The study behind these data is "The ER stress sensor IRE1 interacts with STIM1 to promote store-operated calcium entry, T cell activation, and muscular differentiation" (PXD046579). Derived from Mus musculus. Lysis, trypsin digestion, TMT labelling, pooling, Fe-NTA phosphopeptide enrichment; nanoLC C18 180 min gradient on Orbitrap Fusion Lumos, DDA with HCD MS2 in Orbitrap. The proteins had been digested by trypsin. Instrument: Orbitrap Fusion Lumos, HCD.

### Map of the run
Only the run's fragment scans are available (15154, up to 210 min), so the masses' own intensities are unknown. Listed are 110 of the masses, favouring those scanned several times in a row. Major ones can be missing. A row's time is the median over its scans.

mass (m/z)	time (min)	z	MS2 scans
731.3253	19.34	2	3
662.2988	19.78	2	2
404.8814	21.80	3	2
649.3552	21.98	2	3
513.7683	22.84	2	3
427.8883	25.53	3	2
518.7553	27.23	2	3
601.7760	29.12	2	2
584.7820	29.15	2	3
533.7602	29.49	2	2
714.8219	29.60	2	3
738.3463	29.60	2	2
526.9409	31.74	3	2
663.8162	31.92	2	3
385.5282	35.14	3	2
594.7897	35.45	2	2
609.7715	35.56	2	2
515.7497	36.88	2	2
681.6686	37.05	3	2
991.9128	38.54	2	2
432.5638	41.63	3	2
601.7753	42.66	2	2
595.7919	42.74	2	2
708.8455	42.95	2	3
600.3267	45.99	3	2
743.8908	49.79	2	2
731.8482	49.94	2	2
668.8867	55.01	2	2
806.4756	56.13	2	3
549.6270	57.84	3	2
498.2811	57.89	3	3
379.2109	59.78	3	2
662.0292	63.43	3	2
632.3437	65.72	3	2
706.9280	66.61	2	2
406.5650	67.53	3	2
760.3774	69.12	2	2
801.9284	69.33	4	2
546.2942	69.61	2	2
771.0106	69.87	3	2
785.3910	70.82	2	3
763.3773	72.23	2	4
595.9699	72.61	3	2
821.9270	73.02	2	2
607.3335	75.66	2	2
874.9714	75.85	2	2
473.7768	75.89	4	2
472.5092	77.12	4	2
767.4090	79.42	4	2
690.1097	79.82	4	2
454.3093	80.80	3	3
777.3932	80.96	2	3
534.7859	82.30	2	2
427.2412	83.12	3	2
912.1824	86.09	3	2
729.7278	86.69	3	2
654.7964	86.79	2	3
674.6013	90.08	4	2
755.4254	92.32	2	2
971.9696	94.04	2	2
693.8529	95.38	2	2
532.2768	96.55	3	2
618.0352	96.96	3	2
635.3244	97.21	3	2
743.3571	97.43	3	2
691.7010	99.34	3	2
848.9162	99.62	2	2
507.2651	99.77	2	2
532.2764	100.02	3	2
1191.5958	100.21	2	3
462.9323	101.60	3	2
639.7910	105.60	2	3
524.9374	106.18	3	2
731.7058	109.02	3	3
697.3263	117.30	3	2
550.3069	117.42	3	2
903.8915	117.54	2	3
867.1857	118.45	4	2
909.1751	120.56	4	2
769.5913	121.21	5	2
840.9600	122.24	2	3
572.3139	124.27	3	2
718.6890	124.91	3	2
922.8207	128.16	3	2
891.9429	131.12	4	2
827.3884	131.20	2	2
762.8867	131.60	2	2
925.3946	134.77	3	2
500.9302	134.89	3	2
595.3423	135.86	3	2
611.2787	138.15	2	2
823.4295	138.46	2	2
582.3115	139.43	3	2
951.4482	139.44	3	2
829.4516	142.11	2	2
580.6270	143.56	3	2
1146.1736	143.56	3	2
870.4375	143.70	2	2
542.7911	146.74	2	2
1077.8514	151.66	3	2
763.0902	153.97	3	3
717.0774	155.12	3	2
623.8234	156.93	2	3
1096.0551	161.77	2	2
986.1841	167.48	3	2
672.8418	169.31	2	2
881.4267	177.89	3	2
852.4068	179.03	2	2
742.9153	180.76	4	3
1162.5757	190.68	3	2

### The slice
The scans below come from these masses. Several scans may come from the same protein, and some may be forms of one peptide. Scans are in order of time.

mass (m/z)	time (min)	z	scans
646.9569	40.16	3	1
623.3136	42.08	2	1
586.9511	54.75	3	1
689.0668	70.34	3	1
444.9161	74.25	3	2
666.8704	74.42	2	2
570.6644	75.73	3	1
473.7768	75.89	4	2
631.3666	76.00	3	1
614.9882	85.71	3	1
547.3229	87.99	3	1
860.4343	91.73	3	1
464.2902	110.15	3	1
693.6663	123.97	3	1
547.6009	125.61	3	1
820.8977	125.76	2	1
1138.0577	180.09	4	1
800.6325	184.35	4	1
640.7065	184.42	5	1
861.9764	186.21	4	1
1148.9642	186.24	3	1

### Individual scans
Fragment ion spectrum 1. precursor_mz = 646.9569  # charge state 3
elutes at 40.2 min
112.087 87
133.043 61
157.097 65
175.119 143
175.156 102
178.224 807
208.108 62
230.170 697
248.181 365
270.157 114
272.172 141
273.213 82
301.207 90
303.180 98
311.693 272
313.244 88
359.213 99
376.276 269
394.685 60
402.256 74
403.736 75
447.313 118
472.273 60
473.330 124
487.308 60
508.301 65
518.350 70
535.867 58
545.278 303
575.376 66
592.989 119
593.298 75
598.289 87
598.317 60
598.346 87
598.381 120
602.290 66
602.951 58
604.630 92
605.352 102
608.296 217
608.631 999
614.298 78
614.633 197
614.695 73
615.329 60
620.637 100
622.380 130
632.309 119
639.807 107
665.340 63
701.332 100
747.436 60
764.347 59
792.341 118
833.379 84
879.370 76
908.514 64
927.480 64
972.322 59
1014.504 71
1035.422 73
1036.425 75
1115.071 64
Explained peaks: {"whole tag": 230.170, "b3": 545.278, "y5(2+)": 311.693, "y1": 175.119, "y2": 272.172, "y5": 622.380, "b4": 632.309, "b5": 792.341, "y5-NH3": 605.352, "b1": 359.213, "y5-NH3(2+)": 303.180, "imm(R-NH3)": 112.087, "p-H3PO4(3+)": 614.298, "b6": 879.370, "y7(2+)": 403.736, "b8-H3PO4 13C": 1036.425, "a2": 402.256, "b8-H3PO4": 1035.422, "y4-NH3": 508.301, "imm(C(cam))": 133.043, "a5": 764.347}
Proposed sequence: [+229.1629]-EADSC[+57.0215]SSS[+79.9663]PSPPRPR, 55%; or [+229.1629]-EADSC[+57.0215]SSSPS[+79.9663]PPRPR, 25%; or [+229.1629]-EADSC[+57.0215]SS[+79.9663]SPSPPRPR, 15%
The doubt is over which residue is modified.
Protein: Multiple myeloma tumor-associated protein 2 homolog (Mmtag2, Q99LX5)

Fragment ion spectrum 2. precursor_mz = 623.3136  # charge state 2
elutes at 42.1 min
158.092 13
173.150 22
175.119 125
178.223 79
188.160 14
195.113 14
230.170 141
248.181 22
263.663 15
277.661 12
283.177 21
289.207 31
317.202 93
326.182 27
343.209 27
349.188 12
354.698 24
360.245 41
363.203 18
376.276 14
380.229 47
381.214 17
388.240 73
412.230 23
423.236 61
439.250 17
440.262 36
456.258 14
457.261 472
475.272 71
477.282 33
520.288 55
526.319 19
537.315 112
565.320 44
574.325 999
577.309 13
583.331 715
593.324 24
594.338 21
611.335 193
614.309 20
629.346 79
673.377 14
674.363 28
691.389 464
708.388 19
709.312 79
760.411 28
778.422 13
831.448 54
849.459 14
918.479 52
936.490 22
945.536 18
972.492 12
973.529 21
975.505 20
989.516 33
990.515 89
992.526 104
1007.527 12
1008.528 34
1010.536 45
Explained peaks: {"p-H3PO4(2+)": 574.325, "b3-H3PO4": 457.261, "y7": 691.389, "b5-H3PO4": 611.335, "whole tag": 230.170, "y1": 175.119, "y5": 537.315, "b1": 317.202, "b5": 709.312, "b2": 388.240, "y4-NH3": 423.236, "y5-NH3": 520.288, "y9-H3PO4": 831.448, "a2": 360.245, "y4": 440.262, "a1": 289.207, "y8-H3PO4": 760.411, "y7-NH3": 674.363, "y3-NH3": 326.182, "y3": 343.209, "b9-H3PO4": 973.529, "y6": 594.338, "p-H2O(2+)": 614.309, "b6-H3PO4": 708.388, "PPPA internal": 363.203, "PP internal": 195.113, "y6-NH3": 577.309, "y1-NH3": 158.092, "PGPP internal": 349.188}
Proposed sequence: [+229.1629]-SAS[+79.9663]PGPPPAR, 99%
Protein: Splicing factor, arginine/serine-rich 19 (Scaf1, Q5U4C3)

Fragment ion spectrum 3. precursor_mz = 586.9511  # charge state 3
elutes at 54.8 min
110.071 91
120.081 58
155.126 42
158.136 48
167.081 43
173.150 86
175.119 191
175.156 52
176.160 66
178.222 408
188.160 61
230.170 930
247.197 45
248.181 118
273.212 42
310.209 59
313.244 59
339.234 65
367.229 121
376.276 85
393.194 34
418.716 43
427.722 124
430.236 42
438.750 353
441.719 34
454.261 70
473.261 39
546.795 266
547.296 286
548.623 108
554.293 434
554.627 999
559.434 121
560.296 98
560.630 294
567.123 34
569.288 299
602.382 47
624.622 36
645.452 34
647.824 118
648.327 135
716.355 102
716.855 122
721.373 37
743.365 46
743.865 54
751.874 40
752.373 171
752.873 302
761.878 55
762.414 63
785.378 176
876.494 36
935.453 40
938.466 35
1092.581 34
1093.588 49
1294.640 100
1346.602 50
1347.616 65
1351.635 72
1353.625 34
Explained peaks: {"whole tag": 230.170, "p-H3PO4(3+)": 554.293, "y5(2+)": 438.750, "b3": 569.288, "y7-H3PO4(2+) 13C": 547.296, "y7-H3PO4(2+)": 546.795, "y1": 175.119, "b5-H3PO4": 785.378, "y9-H3PO4(2+) 13C": 648.327, "b1": 367.229, "y9-H3PO4(2+)": 647.824, "b4": 716.355, "y9-H3PO4": 1294.640, "imm(H)": 110.071, "b2": 454.261, "a1": 339.234, "y4-NH3": 762.414, "y3(2+)": 310.209, "imm(F)": 120.081, "y3-NH3": 602.382, "y5-NH3(2+)": 430.236, "y6-H3PO4(2+)": 473.261, "y5": 876.494, "b5-H3PO4(2+)": 393.194, "y7-H3PO4": 1092.581, "b6-H3PO4(2+)": 441.719}
Proposed sequence: [+229.1629]-HSDFS[+79.9663]PC[+57.0215]SK[+229.1629]R, 99%
Protein: Multiple myeloma tumor-associated protein 2 homolog (Mmtag2, Q99LX5)

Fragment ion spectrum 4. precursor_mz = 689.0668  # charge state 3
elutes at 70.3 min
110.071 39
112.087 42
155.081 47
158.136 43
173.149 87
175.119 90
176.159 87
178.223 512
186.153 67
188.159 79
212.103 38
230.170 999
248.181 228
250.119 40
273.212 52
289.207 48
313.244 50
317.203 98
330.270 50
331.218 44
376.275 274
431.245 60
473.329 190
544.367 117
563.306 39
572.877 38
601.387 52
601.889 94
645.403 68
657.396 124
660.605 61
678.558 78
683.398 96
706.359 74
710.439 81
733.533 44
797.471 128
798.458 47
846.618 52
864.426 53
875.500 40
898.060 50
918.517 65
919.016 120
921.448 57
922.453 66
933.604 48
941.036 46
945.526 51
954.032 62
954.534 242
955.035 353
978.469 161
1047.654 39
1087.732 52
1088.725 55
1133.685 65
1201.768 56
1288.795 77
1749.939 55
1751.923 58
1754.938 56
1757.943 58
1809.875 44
Explained peaks: {"whole tag": 230.170, "y1": 376.275, "b10": 978.469, "y6(2+)": 544.367, "b1": 317.203, "p-NH3(3+)": 683.398, "y9": 1288.795, "b6": 706.359, "b9 13C": 922.453, "b3": 431.245, "b9": 921.448, "y8": 1201.768, "b8": 864.426, "y3": 846.618, "y8(2+)": 601.387, "y6": 1087.732, "a1": 289.207, "y2": 733.533, "y7(2+)": 572.877, "GGP internal": 212.103}
Proposed sequence: [+229.1629]-SGGSSTASGGPGSLK[+229.1629]K[+229.1629], 99%
Protein: Splicing factor, arginine/serine-rich 19 (Scaf1, Q5U4C3)

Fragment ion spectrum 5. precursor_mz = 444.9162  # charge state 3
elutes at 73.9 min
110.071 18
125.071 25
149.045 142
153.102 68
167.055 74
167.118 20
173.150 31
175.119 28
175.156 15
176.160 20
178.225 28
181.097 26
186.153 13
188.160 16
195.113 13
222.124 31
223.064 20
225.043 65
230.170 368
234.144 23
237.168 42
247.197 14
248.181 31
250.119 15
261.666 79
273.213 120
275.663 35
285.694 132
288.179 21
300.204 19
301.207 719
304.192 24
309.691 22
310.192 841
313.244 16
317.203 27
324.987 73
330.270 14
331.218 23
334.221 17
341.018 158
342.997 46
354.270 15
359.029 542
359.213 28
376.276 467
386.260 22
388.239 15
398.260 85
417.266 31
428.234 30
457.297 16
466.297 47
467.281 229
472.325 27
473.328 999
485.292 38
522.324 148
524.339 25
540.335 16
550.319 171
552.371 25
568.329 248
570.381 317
Explained peaks: {"y2": 473.328, "b1": 301.207, "y1": 376.276, "whole tag": 230.170, "y3": 570.381, "b4-H3PO4": 568.329, "b3-H2O": 467.281, "y3(2+)": 285.694, "a1": 273.213, "b2": 398.260, "y2(2+)": 237.168, "b3": 485.292, "y3-H2O": 552.371, "PP-CO internal": 167.118, "y4(2+)": 334.221, "a3": 457.297, "PP internal": 195.113}
Proposed sequence: [+229.1629]-APST[+79.9663]PPPK[+229.1629], 85%; or [+229.1629]-APS[+79.9663]TPPPK[+229.1629], 15%
The doubt is over which residue is modified.
Protein: Splicing factor, arginine/serine-rich 19 (Scaf1, Q5U4C3)

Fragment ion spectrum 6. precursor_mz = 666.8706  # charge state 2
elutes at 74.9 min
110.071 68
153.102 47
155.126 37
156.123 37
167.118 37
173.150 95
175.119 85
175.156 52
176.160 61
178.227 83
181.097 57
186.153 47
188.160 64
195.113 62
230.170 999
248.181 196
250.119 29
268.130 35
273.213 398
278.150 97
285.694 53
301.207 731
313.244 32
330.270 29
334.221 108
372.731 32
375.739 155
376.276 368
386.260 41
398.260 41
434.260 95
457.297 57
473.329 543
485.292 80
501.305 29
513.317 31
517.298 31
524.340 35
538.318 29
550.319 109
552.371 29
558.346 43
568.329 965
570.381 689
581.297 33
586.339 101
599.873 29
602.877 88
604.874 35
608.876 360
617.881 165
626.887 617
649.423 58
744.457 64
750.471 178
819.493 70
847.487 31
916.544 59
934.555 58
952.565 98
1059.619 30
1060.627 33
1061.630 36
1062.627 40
The same neutral mass as scan 5, at another charge. Shared peaks include that scan's b1, b2, b3, y1, y2, y3 and y4(2+).
Explained peaks: {"whole tag": 230.170, "b4-H3PO4": 568.329, "b1": 301.207, "y3": 570.381, "y2": 473.329, "a1": 273.213, "y1": 376.276, "y5-H3PO4": 750.471, "p-H3PO4(2+)": 617.881, "y5-H3PO4(2+)": 375.739, "y4(2+)": 334.221, "b3": 485.292, "PP internal": 195.113, "y7-H3PO4": 934.555, "y4-H2O": 649.423, "a3": 457.297, "b2": 398.260, "PP-CO internal": 167.118, "y3-H2O": 552.371}
Proposed sequence: [+229.1629]-APST[+79.9663]PPPK[+229.1629], 99%
Protein: Splicing factor, arginine/serine-rich 19 (Scaf1, Q5U4C3)

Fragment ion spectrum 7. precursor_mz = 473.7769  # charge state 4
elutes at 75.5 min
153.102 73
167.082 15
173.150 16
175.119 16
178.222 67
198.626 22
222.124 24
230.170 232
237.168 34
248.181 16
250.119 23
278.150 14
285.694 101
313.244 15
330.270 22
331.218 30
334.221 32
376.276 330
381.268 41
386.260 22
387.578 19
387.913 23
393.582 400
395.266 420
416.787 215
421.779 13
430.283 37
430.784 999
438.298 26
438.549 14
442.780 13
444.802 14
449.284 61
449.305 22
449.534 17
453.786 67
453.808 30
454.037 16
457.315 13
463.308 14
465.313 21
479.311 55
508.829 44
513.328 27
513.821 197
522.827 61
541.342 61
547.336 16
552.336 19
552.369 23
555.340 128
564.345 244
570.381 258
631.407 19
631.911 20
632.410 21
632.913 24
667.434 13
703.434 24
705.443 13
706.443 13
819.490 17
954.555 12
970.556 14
Relative to scan 5, this peptide measures about 559.35 Da heavier. Shared peaks include that scan's y1, y2(2+), y3, y3(2+) and y4(2+).
Explained peaks: {"b4(2+)": 430.784, "b3(2+)": 395.266, "y1": 376.276, "y3": 570.381, "b7-H3PO4(2+)": 564.345, "whole tag": 230.170, "b6-H2O(2+)": 513.821, "y3(2+)": 285.694, "b6(2+)": 522.827, "p-H3PO4(4+)": 449.284, "b5(2+)": 479.311, "y2(2+)": 237.168, "y4(2+)": 334.221, "b1": 331.218, "y3-H2O": 552.369, "b3-H2O(2+)": 386.260, "p-H3PO4(4+) 13C": 449.534, "b4-H2O(2+)": 421.779, "y4": 667.434}
Proposed sequence: [+229.1629]-TTK[+229.1629]APST[+79.9663]PPPK[+229.1629], 70%; or [+229.1629]-TTK[+229.1629]APS[+79.9663]TPPPK[+229.1629], 25%
The doubt is over which residue is modified.
Protein: Splicing factor, arginine/serine-rich 19 (Scaf1, Q5U4C3)

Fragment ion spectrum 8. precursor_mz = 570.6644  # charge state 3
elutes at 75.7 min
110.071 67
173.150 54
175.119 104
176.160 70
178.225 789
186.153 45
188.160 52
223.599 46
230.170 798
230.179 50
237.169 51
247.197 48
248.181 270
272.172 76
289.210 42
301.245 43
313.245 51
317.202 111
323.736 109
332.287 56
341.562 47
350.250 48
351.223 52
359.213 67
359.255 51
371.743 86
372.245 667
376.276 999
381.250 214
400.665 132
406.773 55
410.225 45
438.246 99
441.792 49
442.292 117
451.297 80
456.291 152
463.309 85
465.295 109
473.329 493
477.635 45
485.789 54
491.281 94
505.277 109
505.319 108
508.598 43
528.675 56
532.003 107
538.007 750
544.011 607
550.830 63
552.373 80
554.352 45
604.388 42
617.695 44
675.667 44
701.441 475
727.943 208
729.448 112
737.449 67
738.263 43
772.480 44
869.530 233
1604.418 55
Explained peaks: {"y1": 376.276, "whole tag": 230.170, "p-H3PO4(3+)": 538.007, "b3-H3PO4(2+)": 372.245, "y4": 701.441, "y6": 869.530, "b5-H3PO4(2+)": 456.291, "b1": 317.202, "b5(2+)": 505.277, "y2": 505.319, "y4(2+)": 351.223, "b7-H3PO4(2+)": 554.352, "y5": 772.480, "a1": 289.210, "y3": 604.388}
Proposed sequence: [+229.1629]-SK[+229.1629]S[+79.9663]PAPVEK[+229.1629], 98%
Protein: Zinc finger protein 608 (Znf608, Q56A10)

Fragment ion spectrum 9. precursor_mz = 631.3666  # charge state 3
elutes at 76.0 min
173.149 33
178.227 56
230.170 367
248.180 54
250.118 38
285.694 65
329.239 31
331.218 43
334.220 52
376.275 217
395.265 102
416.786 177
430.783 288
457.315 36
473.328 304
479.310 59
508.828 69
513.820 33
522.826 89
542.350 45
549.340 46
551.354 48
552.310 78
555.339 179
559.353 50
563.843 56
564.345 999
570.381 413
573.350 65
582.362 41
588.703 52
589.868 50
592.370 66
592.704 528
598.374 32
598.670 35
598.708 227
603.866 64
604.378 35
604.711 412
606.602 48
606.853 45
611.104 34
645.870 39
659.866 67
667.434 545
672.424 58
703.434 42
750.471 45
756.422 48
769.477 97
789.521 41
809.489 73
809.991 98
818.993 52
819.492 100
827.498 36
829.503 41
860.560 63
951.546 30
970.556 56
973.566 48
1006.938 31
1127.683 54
Relative to scan 5, this peptide measures about 559.35 Da heavier. The peaks in common include scan 5's y1, y2, y3, y3(2+) and y4(2+). Moved by the same mass: that scan's b1 to 860.560 (b4 here).
Explained peaks: {"b7-H3PO4(2+)": 564.345, "y4": 667.434, "y3": 570.381, "whole tag": 230.170, "y2": 473.328, "b4(2+)": 430.783, "p-H3PO4(3+)": 598.708, "y1": 376.275, "b3(2+)": 395.265, "b6(2+)": 522.826, "y3(2+)": 285.694, "b4": 860.560, "b5(2+)": 479.310, "b7-H3PO4": 1127.683, "y4(2+)": 334.220, "y5-H3PO4": 750.471, "b1": 331.218, "b3": 789.521, "b6-H2O(2+)": 513.820}
Proposed sequence: [+229.1629]-TTK[+229.1629]APST[+79.9663]PPPK[+229.1629], 80%; or [+229.1629]-TTK[+229.1629]APS[+79.9663]TPPPK[+229.1629], 20%
The doubt is over which residue is modified.
Protein: Splicing factor, arginine/serine-rich 19 (Scaf1, Q5U4C3)

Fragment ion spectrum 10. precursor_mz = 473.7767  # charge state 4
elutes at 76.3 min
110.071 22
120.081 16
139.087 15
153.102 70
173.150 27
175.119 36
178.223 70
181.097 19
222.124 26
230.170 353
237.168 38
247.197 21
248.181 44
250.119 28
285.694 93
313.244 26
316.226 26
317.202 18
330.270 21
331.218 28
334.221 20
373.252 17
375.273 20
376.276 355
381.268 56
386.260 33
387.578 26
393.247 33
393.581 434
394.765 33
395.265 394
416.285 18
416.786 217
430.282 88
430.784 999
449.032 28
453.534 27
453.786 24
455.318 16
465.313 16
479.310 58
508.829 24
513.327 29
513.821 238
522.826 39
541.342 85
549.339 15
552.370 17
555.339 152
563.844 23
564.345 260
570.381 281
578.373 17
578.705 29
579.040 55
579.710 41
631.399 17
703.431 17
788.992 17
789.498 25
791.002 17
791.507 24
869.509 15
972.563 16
Relative to scan 5, the neutral mass is about 559.35 Da heavier. Shared peaks include scan 5's y1, y2(2+), y3, y3(2+) and y4(2+).
Explained peaks: {"b4(2+)": 430.784, "b3(2+)": 395.265, "y1": 376.276, "whole tag": 230.170, "y3": 570.381, "b7-H3PO4(2+)": 564.345, "b6-H2O(2+)": 513.821, "y3(2+)": 285.694, "b5(2+)": 479.310, "b6(2+)": 522.826, "y2(2+)": 237.168, "b3-H2O(2+)": 386.260, "b1": 331.218, "y4(2+)": 334.221, "y3-H2O": 552.370, "y2-H2O": 455.318}
Proposed sequence: [+229.1629]-TTK[+229.1629]APST[+79.9663]PPPK[+229.1629], 55%; or [+229.1629]-TTK[+229.1629]APS[+79.9663]TPPPK[+229.1629], 45%
The doubt is over which residue is modified.
Protein: Splicing factor, arginine/serine-rich 19 (Scaf1, Q5U4C3)

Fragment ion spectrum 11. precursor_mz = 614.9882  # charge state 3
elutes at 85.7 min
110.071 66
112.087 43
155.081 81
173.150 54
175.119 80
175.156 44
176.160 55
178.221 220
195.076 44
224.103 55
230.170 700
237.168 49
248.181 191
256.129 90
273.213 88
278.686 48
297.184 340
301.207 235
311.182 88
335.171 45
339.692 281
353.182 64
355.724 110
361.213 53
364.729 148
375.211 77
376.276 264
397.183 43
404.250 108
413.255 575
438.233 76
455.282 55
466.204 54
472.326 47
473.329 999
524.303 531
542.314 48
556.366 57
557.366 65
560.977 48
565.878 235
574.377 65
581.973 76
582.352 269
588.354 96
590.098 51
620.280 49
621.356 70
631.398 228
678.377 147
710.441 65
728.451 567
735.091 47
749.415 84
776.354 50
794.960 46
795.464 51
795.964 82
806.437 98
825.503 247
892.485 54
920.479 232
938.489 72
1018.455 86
Explained peaks: {"y2": 473.329, "whole tag": 230.170, "y6(2+)": 413.255, "y5": 728.451, "b4-H3PO4": 524.303, "y1": 376.276, "y6": 825.503, "b1": 301.207, "b9-H3PO4": 920.479, "y4": 631.398, "y5(2+)": 364.729, "b6-H3PO4": 678.377, "y5-H2O(2+)": 355.724, "y6-H2O(2+)": 404.250, "b8-H3PO4": 806.437, "PGT internal": 256.129, "a1": 273.213, "b9": 1018.455, "b7-H3PO4": 749.415, "PG internal": 155.081, "b5-H3PO4": 621.356, "y3": 574.377, "y5-H2O": 710.441, "PPGT internal": 353.182, "y3-H2O": 556.366, "b3": 455.282, "b6": 776.354, "y2(2+)": 237.168, "y3-H2O(2+)": 278.686, "PGAGN internal": 397.183}
Proposed sequence: [+229.1629]-APGS[+79.9663]PGAGNPPGTPK[+229.1629], 99%
Protein: Zinc finger protein 608 (Znf608, Q56A10)

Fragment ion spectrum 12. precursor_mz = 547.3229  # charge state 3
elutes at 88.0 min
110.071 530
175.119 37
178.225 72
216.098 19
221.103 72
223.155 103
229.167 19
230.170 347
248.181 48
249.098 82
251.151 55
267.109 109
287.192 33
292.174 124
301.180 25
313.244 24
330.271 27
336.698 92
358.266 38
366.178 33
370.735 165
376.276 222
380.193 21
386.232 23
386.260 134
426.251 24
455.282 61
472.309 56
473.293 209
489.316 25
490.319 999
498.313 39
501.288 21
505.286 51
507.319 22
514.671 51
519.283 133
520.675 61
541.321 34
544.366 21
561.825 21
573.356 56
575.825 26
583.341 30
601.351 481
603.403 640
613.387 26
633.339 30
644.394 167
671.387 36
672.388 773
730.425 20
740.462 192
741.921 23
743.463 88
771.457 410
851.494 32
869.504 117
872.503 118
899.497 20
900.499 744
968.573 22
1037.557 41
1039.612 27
Explained peaks: {"y2": 490.319, "b5": 672.388, "b7": 900.499, "y3": 603.403, "imm(H)": 110.071, "b4": 601.351, "b6": 771.457, "whole tag": 230.170, "y1": 376.276, "b3": 473.293, "y4": 740.462, "a5": 644.394, "y4(2+)": 370.735, "b2": 386.260, "b8(2+)": 519.283, "a7": 872.503, "y5": 869.504, "EH internal": 267.109, "HI-CO internal": 223.155, "a6": 743.463, "EH-H2O internal": 249.098, "b3-H2O": 455.282, "y2-H2O": 472.309, "a4": 573.356, "HI internal": 251.151, "b8": 1037.557, "a2": 358.266, "p-H2O(3+)": 541.321, "b1": 287.192, "VEH internal": 366.178, "y5-H2O": 851.494, "b4-H2O": 583.341, "y7": 1039.612, "b9(2+)": 575.825, "y5-H2O(2+)": 426.251, "y6": 968.573, "EHI internal": 380.193, "SQ internal": 216.098}
Proposed sequence: [+229.1629]-GVSQAVEHINK[+229.1629], 99%
Protein: Alpha-enolase (Eno1, P17182)

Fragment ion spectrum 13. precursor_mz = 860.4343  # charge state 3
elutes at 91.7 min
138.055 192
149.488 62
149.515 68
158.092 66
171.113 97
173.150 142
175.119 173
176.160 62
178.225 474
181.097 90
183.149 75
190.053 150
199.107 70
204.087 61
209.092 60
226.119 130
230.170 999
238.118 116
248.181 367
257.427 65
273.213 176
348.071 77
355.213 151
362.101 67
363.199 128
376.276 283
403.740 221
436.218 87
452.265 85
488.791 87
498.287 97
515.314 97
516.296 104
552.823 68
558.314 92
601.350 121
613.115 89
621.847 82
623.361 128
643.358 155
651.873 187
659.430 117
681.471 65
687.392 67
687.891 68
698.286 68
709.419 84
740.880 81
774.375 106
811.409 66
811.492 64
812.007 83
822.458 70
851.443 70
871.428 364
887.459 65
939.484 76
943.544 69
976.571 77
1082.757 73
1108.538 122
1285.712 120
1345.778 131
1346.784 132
Explained peaks: {"whole tag": 230.170, "y8": 871.428, "b5(2+)": 403.740, "b10(2+)": 651.873, "y1": 175.119, "b10-NH3(2+)": 643.358, "b4(2+)": 355.213, "GAP internal": 226.119, "b9(2+)": 623.361, "y3": 363.199, "y11-H3PO4": 1108.538, "b10-NH3": 1285.712, "y7": 774.375, "b7(2+)": 516.296, "b2": 515.314, "b2-NH3": 498.287, "y8(2+)": 436.218, "b6(2+)": 452.265, "b4": 709.419, "b11(2+) 13C": 687.891, "b11(2+)": 687.392, "y1-NH3": 158.092}
Proposed sequence: [+229.1629]-REPPPPQTLGAPGT[+79.9663]PPQADSTR, 99%
Protein: Splicing factor, arginine/serine-rich 19 (Scaf1, Q5U4C3)

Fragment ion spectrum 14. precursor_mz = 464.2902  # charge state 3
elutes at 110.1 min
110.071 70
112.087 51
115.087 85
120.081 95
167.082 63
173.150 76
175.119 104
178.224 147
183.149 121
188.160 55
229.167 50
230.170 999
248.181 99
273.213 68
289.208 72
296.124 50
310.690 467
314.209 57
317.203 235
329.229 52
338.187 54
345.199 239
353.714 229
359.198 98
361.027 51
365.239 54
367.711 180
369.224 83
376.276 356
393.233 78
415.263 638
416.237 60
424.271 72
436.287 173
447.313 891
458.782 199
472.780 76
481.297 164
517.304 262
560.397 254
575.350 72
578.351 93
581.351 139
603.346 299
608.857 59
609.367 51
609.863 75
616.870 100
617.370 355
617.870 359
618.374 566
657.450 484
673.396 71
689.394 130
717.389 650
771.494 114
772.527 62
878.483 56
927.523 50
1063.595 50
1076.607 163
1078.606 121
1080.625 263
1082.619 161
Explained peaks: {"whole tag": 230.170, "y2": 447.313, "b4-NH3": 717.389, "y4": 657.450, "b3(2+)": 310.690, "y1": 376.276, "b3-NH3": 603.346, "y3": 560.397, "b1": 317.203, "b4(2+)": 367.711, "y5": 771.494, "b4-NH3(2+)": 359.198, "imm(F)": 120.081, "b6(2+)": 472.780, "a1": 289.208, "b5(2+)": 416.237, "y4(2+)": 329.229, "imm(R-NH3)": 112.087, "b6-NH3": 927.523}
Proposed sequence: [+229.1629]-SFRNPLAK[+229.1629], 99%
Protein: Alpha-enolase (Eno1, P17182)

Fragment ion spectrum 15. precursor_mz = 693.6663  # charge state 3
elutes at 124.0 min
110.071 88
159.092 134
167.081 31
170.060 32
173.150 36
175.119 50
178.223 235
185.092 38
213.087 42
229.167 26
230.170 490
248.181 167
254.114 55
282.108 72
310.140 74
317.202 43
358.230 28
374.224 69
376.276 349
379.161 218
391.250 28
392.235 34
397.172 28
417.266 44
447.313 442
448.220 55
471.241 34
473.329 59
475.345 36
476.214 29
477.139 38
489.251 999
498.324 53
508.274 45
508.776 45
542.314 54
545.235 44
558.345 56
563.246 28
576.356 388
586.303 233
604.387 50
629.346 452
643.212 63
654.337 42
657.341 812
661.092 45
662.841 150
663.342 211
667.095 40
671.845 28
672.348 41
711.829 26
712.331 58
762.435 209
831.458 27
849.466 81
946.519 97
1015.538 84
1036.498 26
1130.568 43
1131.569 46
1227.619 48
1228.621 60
Explained peaks: {"b3": 489.251, "b5": 657.341, "whole tag": 230.170, "a5": 629.346, "y2": 447.313, "y3": 576.356, "y1": 376.276, "b4": 586.303, "y10-H3PO4(2+) 13C": 663.342, "y4": 762.435, "y10-H3PO4(2+)": 662.841, "imm(W)": 159.092, "y6": 946.519, "y7-H3PO4": 1015.538, "y5": 849.466, "PPD internal": 310.140, "b2": 374.224, "y9-H3PO4 13C": 1228.621, "y3-H2O": 558.345, "y9-H3PO4": 1227.619, "y8-H3PO4 13C": 1131.569, "y7-H3PO4(2+) 13C": 508.776, "y7-H3PO4(2+)": 508.274, "y8-H3PO4": 1130.568, "b1": 317.202, "DP internal": 213.087, "PS internal": 185.092, "PPDS[+79.9663] internal": 477.139, "b3-H2O": 471.241, "PS-H2O internal": 167.081, "y5-H2O": 831.458, "y10(2+)": 711.829}
Proposed sequence: [+229.1629]-SGDPAPPDS[+79.9663]PSWEAK[+229.1629], 99%
Protein: Splicing factor, arginine/serine-rich 19 (Scaf1, Q5U4C3)

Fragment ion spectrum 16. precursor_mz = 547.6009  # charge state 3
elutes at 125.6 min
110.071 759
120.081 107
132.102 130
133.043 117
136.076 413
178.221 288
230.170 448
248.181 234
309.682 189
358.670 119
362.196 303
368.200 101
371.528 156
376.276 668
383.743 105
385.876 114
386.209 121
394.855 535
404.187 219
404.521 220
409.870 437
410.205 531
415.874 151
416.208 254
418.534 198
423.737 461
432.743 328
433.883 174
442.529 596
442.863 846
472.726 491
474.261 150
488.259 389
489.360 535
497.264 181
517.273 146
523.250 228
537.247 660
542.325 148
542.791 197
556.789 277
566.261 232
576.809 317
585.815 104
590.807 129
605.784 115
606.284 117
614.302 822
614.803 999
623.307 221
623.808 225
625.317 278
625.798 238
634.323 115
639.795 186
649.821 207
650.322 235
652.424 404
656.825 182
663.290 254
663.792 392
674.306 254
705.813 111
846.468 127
Explained peaks: {"b8-H3PO4(2+) 13C": 614.803, "b8-H3PO4(2+)": 614.302, "imm(H)": 110.071, "b6(2+)": 537.247, "b5(2+)": 472.726, "b5-H3PO4(2+)": 423.737, "whole tag": 230.170, "imm(Y)": 136.076, "b8(2+) 13C": 663.792, "b6-H3PO4(2+)": 488.259, "b7-H3PO4(2+)": 556.789, "b8(2+)": 663.290, "b9-H3PO4(2+) 13C": 650.322, "b9-H3PO4(2+)": 649.821, "b3-H3PO4(2+)": 309.682, "y1": 132.102, "b5-H3PO4": 846.468, "b3(2+)": 358.670}
Proposed sequence: [+229.1629]-YRS[+79.9663]IDEHDAII, 99%
Protein: Porimin (Tmem123, Q91Z22)

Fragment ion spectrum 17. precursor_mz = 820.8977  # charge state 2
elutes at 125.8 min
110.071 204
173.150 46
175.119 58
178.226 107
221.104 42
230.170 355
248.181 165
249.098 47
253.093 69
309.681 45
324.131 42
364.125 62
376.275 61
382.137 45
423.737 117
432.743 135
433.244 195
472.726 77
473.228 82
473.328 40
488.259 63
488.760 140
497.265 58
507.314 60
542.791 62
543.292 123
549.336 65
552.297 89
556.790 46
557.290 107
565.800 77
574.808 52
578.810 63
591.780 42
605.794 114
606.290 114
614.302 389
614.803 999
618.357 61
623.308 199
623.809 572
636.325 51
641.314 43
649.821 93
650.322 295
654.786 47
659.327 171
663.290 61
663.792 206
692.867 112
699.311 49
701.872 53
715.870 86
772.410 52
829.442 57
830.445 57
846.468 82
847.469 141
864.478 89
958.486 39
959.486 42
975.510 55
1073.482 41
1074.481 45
Explained peaks: no ion series assigned
Proposed sequence: no reliable match

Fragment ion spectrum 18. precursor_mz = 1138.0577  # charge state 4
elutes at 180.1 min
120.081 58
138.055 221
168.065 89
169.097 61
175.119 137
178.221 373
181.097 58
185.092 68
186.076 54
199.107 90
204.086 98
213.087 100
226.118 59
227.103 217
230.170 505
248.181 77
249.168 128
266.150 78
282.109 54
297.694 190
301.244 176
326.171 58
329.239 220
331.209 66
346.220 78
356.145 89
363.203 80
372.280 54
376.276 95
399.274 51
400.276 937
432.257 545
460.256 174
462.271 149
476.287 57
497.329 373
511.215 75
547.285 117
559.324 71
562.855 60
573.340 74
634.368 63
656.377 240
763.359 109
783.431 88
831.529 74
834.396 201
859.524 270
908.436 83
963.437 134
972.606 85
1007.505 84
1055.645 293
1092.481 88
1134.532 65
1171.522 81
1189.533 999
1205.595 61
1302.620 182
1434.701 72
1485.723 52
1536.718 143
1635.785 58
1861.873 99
Explained peaks: {"y11": 1189.533, "b2": 400.276, "y4": 432.257, "whole tag": 230.170, "b3": 497.329, "b9-H3PO4": 1055.645, "b7": 859.524, "b1": 329.239, "PE internal": 227.103, "y8": 834.396, "y12": 1302.620, "a1": 301.244, "PPPPA internal": 460.256, "y14": 1536.718, "y1": 175.119, "y9": 963.437, "y5": 547.285, "y7": 763.359, "PD internal": 213.087, "y17": 1861.873, "TP internal": 199.107, "PEE internal": 356.145, "y10": 1092.481, "b8": 972.606, "y11-H2O": 1171.522, "APPP internal": 363.203, "APP internal": 266.150, "PPPPAL internal": 573.340, "a7": 831.529, "y24(2+)": 1434.701, "PD-CO internal": 185.092, "y3": 331.209, "AP internal": 169.097, "TP-H2O internal": 181.097, "PEV internal": 326.171, "imm(F)": 120.081, "y15": 1635.785, "PPPAL internal": 476.287, "a2": 372.280}
Proposed sequence: [+229.1629]-VAPPPPALT[+79.9663]PDSQTVDSSC[+57.0215]K[+229.1629]TPEVSFLPEEASEDTGVR, 90%
Protein: Splicing factor, arginine/serine-rich 19 (Scaf1, Q5U4C3)

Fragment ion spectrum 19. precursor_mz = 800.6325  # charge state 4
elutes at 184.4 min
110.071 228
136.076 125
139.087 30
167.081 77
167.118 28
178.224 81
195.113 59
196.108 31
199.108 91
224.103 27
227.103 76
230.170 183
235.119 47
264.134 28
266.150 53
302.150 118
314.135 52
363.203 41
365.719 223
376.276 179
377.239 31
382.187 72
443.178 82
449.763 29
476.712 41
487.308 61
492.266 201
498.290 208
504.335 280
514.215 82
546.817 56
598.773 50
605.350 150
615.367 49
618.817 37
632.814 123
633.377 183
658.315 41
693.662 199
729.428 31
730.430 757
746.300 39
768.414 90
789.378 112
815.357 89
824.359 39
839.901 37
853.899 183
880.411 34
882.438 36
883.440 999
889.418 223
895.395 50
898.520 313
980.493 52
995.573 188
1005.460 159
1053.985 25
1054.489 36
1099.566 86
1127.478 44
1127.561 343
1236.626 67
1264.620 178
Explained peaks: {"b5": 883.440, "y4": 730.430, "b7": 1127.561, "y6": 898.520, "y2": 504.335, "imm(H)": 110.071, "b13(2+)": 889.418, "y4(2+)": 365.719, "y7(2+)": 498.290, "b2": 492.266, "y7": 995.573, "b12(2+)": 853.899, "whole tag": 230.170, "y3": 633.377, "y1": 376.276, "b8": 1264.620, "b15-H3PO4(2+)": 1005.460, "b3": 605.350, "imm(Y)": 136.076, "b8(2+)": 632.814, "b11(2+)": 789.378, "PT internal": 199.108, "b4": 768.414, "a7": 1099.566, "PTDEA internal": 514.215, "PTDE internal": 443.178, "PE internal": 227.103, "PFH internal": 382.187, "a8": 1236.626, "y2-NH3": 487.308, "PP internal": 195.113, "y8(2+)": 546.817, "PPA internal": 266.150, "PTD internal": 314.135, "b6": 980.493, "y3-H2O": 615.367, "HP internal": 235.119, "PPPA internal": 363.203, "b16-H3PO4(2+) 13C": 1054.489, "b13-H2O(2+)": 880.411, "b1": 377.239, "y6(2+)": 449.763, "PP-CO internal": 167.118, "b16-H3PO4(2+)": 1053.985}
Proposed sequence: [+229.1629]-FDIYDPFHPTDEAYS[+79.9663]PPPAPEQK[+229.1629], 98%
Protein: Splicing factor, arginine/serine-rich 19 (Scaf1, Q5U4C3)

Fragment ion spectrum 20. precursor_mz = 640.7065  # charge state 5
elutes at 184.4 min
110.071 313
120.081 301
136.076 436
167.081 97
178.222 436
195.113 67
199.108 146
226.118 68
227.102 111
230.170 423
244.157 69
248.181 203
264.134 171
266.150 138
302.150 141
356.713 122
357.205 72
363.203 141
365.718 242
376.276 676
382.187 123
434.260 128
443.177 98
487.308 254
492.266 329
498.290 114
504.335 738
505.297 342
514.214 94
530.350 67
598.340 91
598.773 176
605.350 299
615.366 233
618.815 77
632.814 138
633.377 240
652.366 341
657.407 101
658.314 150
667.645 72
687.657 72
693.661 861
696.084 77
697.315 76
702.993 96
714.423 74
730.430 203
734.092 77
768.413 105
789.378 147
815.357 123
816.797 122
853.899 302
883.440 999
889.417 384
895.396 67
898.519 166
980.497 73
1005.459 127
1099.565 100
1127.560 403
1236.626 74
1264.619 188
The same neutral mass as scan 19, in a different charge state and at about the same time. Recurring here: scan 19's b13(2+), y1, y2, y3, y4, y4(2+), y6 and y7(2+).
Explained peaks: {"b5": 883.440, "y2": 504.335, "y1": 376.276, "imm(Y)": 136.076, "whole tag": 230.170, "b7": 1127.560, "b13(2+)": 889.417, "b2": 492.266, "imm(H)": 110.071, "b12(2+)": 853.899, "imm(F)": 120.081, "b3": 605.350, "y2-NH3": 487.308, "y4(2+)": 365.718, "y3": 633.377, "y3-H2O": 615.366, "y4": 730.430, "b8": 1264.619, "y6": 898.519, "b11(2+)": 789.378, "PT internal": 199.108, "PPPA internal": 363.203, "b8(2+)": 632.814, "PPA internal": 266.150, "b15-H3PO4(2+)": 1005.459, "PFH internal": 382.187, "y4-H2O(2+)": 356.713, "y7(2+)": 498.290, "PE internal": 227.102, "b4": 768.413, "a7": 1099.565, "PTDE internal": 443.177, "PTDEA internal": 514.214, "a8": 1236.626, "b6": 980.497, "y4-NH3(2+)": 357.205, "y2-NH3(2+)": 244.157, "PP internal": 195.113}
Proposed sequence: [+229.1629]-FDIYDPFHPTDEAYS[+79.9663]PPPAPEQK[+229.1629], 95%
Protein: Splicing factor, arginine/serine-rich 19 (Scaf1, Q5U4C3)

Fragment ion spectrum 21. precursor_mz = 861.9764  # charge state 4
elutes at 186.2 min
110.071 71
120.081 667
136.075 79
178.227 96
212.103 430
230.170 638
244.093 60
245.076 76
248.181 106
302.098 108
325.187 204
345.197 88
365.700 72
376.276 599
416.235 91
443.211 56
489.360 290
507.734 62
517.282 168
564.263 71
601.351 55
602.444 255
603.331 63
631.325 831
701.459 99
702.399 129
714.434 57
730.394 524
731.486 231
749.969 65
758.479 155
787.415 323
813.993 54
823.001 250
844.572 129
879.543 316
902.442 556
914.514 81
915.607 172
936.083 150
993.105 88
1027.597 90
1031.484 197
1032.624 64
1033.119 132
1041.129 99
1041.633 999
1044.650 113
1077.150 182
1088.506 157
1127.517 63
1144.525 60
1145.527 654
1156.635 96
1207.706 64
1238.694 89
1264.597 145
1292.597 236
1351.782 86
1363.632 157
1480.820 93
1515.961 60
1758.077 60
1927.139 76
Explained peaks: {"y14(2+)": 1041.633, "b4": 631.325, "imm(F)": 120.081, "b10": 1145.527, "whole tag": 230.170, "y1": 376.276, "b7": 902.442, "b5": 730.394, "PN internal": 212.103, "b6": 787.415, "y11(2+)": 879.543, "y2": 489.360, "y3": 602.444, "y10(2+)": 823.001, "b11": 1292.597, "y4": 731.486, "PNI internal": 325.187, "b8": 1031.484, "y15(2+)": 1077.150, "y6": 915.607, "b3": 517.282, "b12": 1363.632, "b9": 1088.506, "y9(2+)": 758.479, "y12(2+)": 936.083, "a11": 1264.597, "y14-NH3(2+)": 1033.119, "a5": 702.399, "y5": 844.572, "y7": 1044.650, "GDE internal": 302.098, "y8(2+)": 701.459, "b2": 416.235, "b1": 345.197, "y13(2+)": 993.105, "DE internal": 245.076, "y9-NH3(2+)": 749.969, "y14-H2O(2+)": 1032.624, "y18(2+)": 1207.706, "a4": 603.331, "b10-H2O": 1127.517, "y11": 1758.077, "EN internal": 244.093, "y9": 1515.961, "LENK[+229.1629] internal": 714.434, "EALE internal": 443.211, "ENK[+229.1629] internal": 601.351, "y10-H2O(2+)": 813.993}
Proposed sequence: [+229.1629]-DATNVGDEGGFAPNILENK[+229.1629]EALELLK[+229.1629], 99%
Protein: Alpha-enolase (Eno1, P17182)

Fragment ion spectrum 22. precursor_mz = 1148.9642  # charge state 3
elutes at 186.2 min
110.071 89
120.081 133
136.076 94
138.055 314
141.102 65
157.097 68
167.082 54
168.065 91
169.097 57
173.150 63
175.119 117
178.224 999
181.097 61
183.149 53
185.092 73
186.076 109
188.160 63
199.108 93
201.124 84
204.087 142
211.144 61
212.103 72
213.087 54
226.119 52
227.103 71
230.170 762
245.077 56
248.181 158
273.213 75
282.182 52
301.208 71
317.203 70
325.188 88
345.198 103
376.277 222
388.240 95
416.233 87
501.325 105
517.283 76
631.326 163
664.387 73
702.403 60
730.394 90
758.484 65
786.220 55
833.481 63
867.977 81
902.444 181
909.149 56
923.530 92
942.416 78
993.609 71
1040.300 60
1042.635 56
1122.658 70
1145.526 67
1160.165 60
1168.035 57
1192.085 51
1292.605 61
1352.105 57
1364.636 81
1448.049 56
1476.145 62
The same neutral mass as scan 21, at another charge and at about the same time. The peaks in common include that scan's b3, b4, b5, b7, b10, b11, y1 and y9(2+).
Explained peaks: {"whole tag": 230.170, "y1": 376.277, "b7": 902.444, "b4": 631.326, "imm(F)": 120.081, "b1": 345.198, "a2": 388.240, "b5": 730.394, "PNI internal": 325.188, "b2": 416.233, "b3": 517.283, "a1": 317.203, "b10": 1145.526, "y9(2+)": 758.484, "b11": 1292.605, "a5": 702.403}
Proposed sequence: [+229.1629]-DATNVGDEGGFAPNILENK[+229.1629]EALELLK[+229.1629], 90%
Protein: Alpha-enolase (Eno1, P17182)

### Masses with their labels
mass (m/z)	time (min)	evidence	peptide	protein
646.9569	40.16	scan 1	[+229.1629]-EADSC[+57.0215]SSS[+79.9663]PSPPRPR (site uncertain)	Mmtag2
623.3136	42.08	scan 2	[+229.1629]-SAS[+79.9663]PGPPPAR	Scaf1
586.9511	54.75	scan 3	[+229.1629]-HSDFS[+79.9663]PC[+57.0215]SK[+229.1629]R	Mmtag2
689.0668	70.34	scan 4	[+229.1629]-SGGSSTASGGPGSLK[+229.1629]K[+229.1629]	Scaf1
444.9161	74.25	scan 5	[+229.1629]-APST[+79.9663]PPPK[+229.1629] (site uncertain)	Scaf1
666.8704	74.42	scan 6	[+229.1629]-APST[+79.9663]PPPK[+229.1629]	Scaf1
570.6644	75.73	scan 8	[+229.1629]-SK[+229.1629]S[+79.9663]PAPVEK[+229.1629]	Znf608
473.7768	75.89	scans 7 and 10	[+229.1629]-TTK[+229.1629]APST[+79.9663]PPPK[+229.1629] (site uncertain)	Scaf1
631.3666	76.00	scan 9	[+229.1629]-TTK[+229.1629]APST[+79.9663]PPPK[+229.1629] (site uncertain)	Scaf1
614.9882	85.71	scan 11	[+229.1629]-APGS[+79.9663]PGAGNPPGTPK[+229.1629]	Znf608
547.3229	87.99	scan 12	[+229.1629]-GVSQAVEHINK[+229.1629]	Eno1
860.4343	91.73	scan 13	[+229.1629]-REPPPPQTLGAPGT[+79.9663]PPQADSTR	Scaf1
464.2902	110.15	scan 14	[+229.1629]-SFRNPLAK[+229.1629]	Eno1
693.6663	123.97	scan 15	[+229.1629]-SGDPAPPDS[+79.9663]PSWEAK[+229.1629]	Scaf1
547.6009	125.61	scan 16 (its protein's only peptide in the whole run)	[+229.1629]-YRS[+79.9663]IDEHDAII	Tmem123 (rests on one peptide)
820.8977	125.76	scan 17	unknown	-
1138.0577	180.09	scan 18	[+229.1629]-VAPPPPALT[+79.9663]PDSQTVDSSC[+57.0215]K[+229.1629]TPEVSFLPEEASEDTGVR	Scaf1
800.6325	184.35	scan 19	[+229.1629]-FDIYDPFHPTDEAYS[+79.9663]PPPAPEQK[+229.1629]	Scaf1
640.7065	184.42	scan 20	[+229.1629]-FDIYDPFHPTDEAYS[+79.9663]PPPAPEQK[+229.1629]	Scaf1
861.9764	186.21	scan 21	[+229.1629]-DATNVGDEGGFAPNILENK[+229.1629]EALELLK[+229.1629]	Eno1
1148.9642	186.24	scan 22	[+229.1629]-DATNVGDEGGFAPNILENK[+229.1629]EALELLK[+229.1629]	Eno1

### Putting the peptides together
- Scans 1 and 3: 2 peptides of Multiple myeloma tumor-associated protein 2 homolog (Mmtag2, Q99LX5). These scans cover residues 210-224 and 228-237 of its 260 residues.
- Scans 2, 4, 5, 6, 7, 9, 10, 13, 15, 18, 19 and 20: 8 peptides of Splicing factor, arginine/serine-rich 19 (Scaf1, Q5U4C3). These scans cover residues 226-248, 315-336, 491-500, 510-524, 876-891 and 917-965 of its 1256 residues.
- Scans 8 and 11: 2 peptides of Zinc finger protein 608 (Znf608, Q56A10). These scans cover residues 623-637 and 1427-1435 of its 1511 residues.
- Scans 12, 14, 21 and 22: 3 peptides of Alpha-enolase (Eno1, P17182). These scans cover residues 61-71, 203-228 and 427-434 of its 434 residues.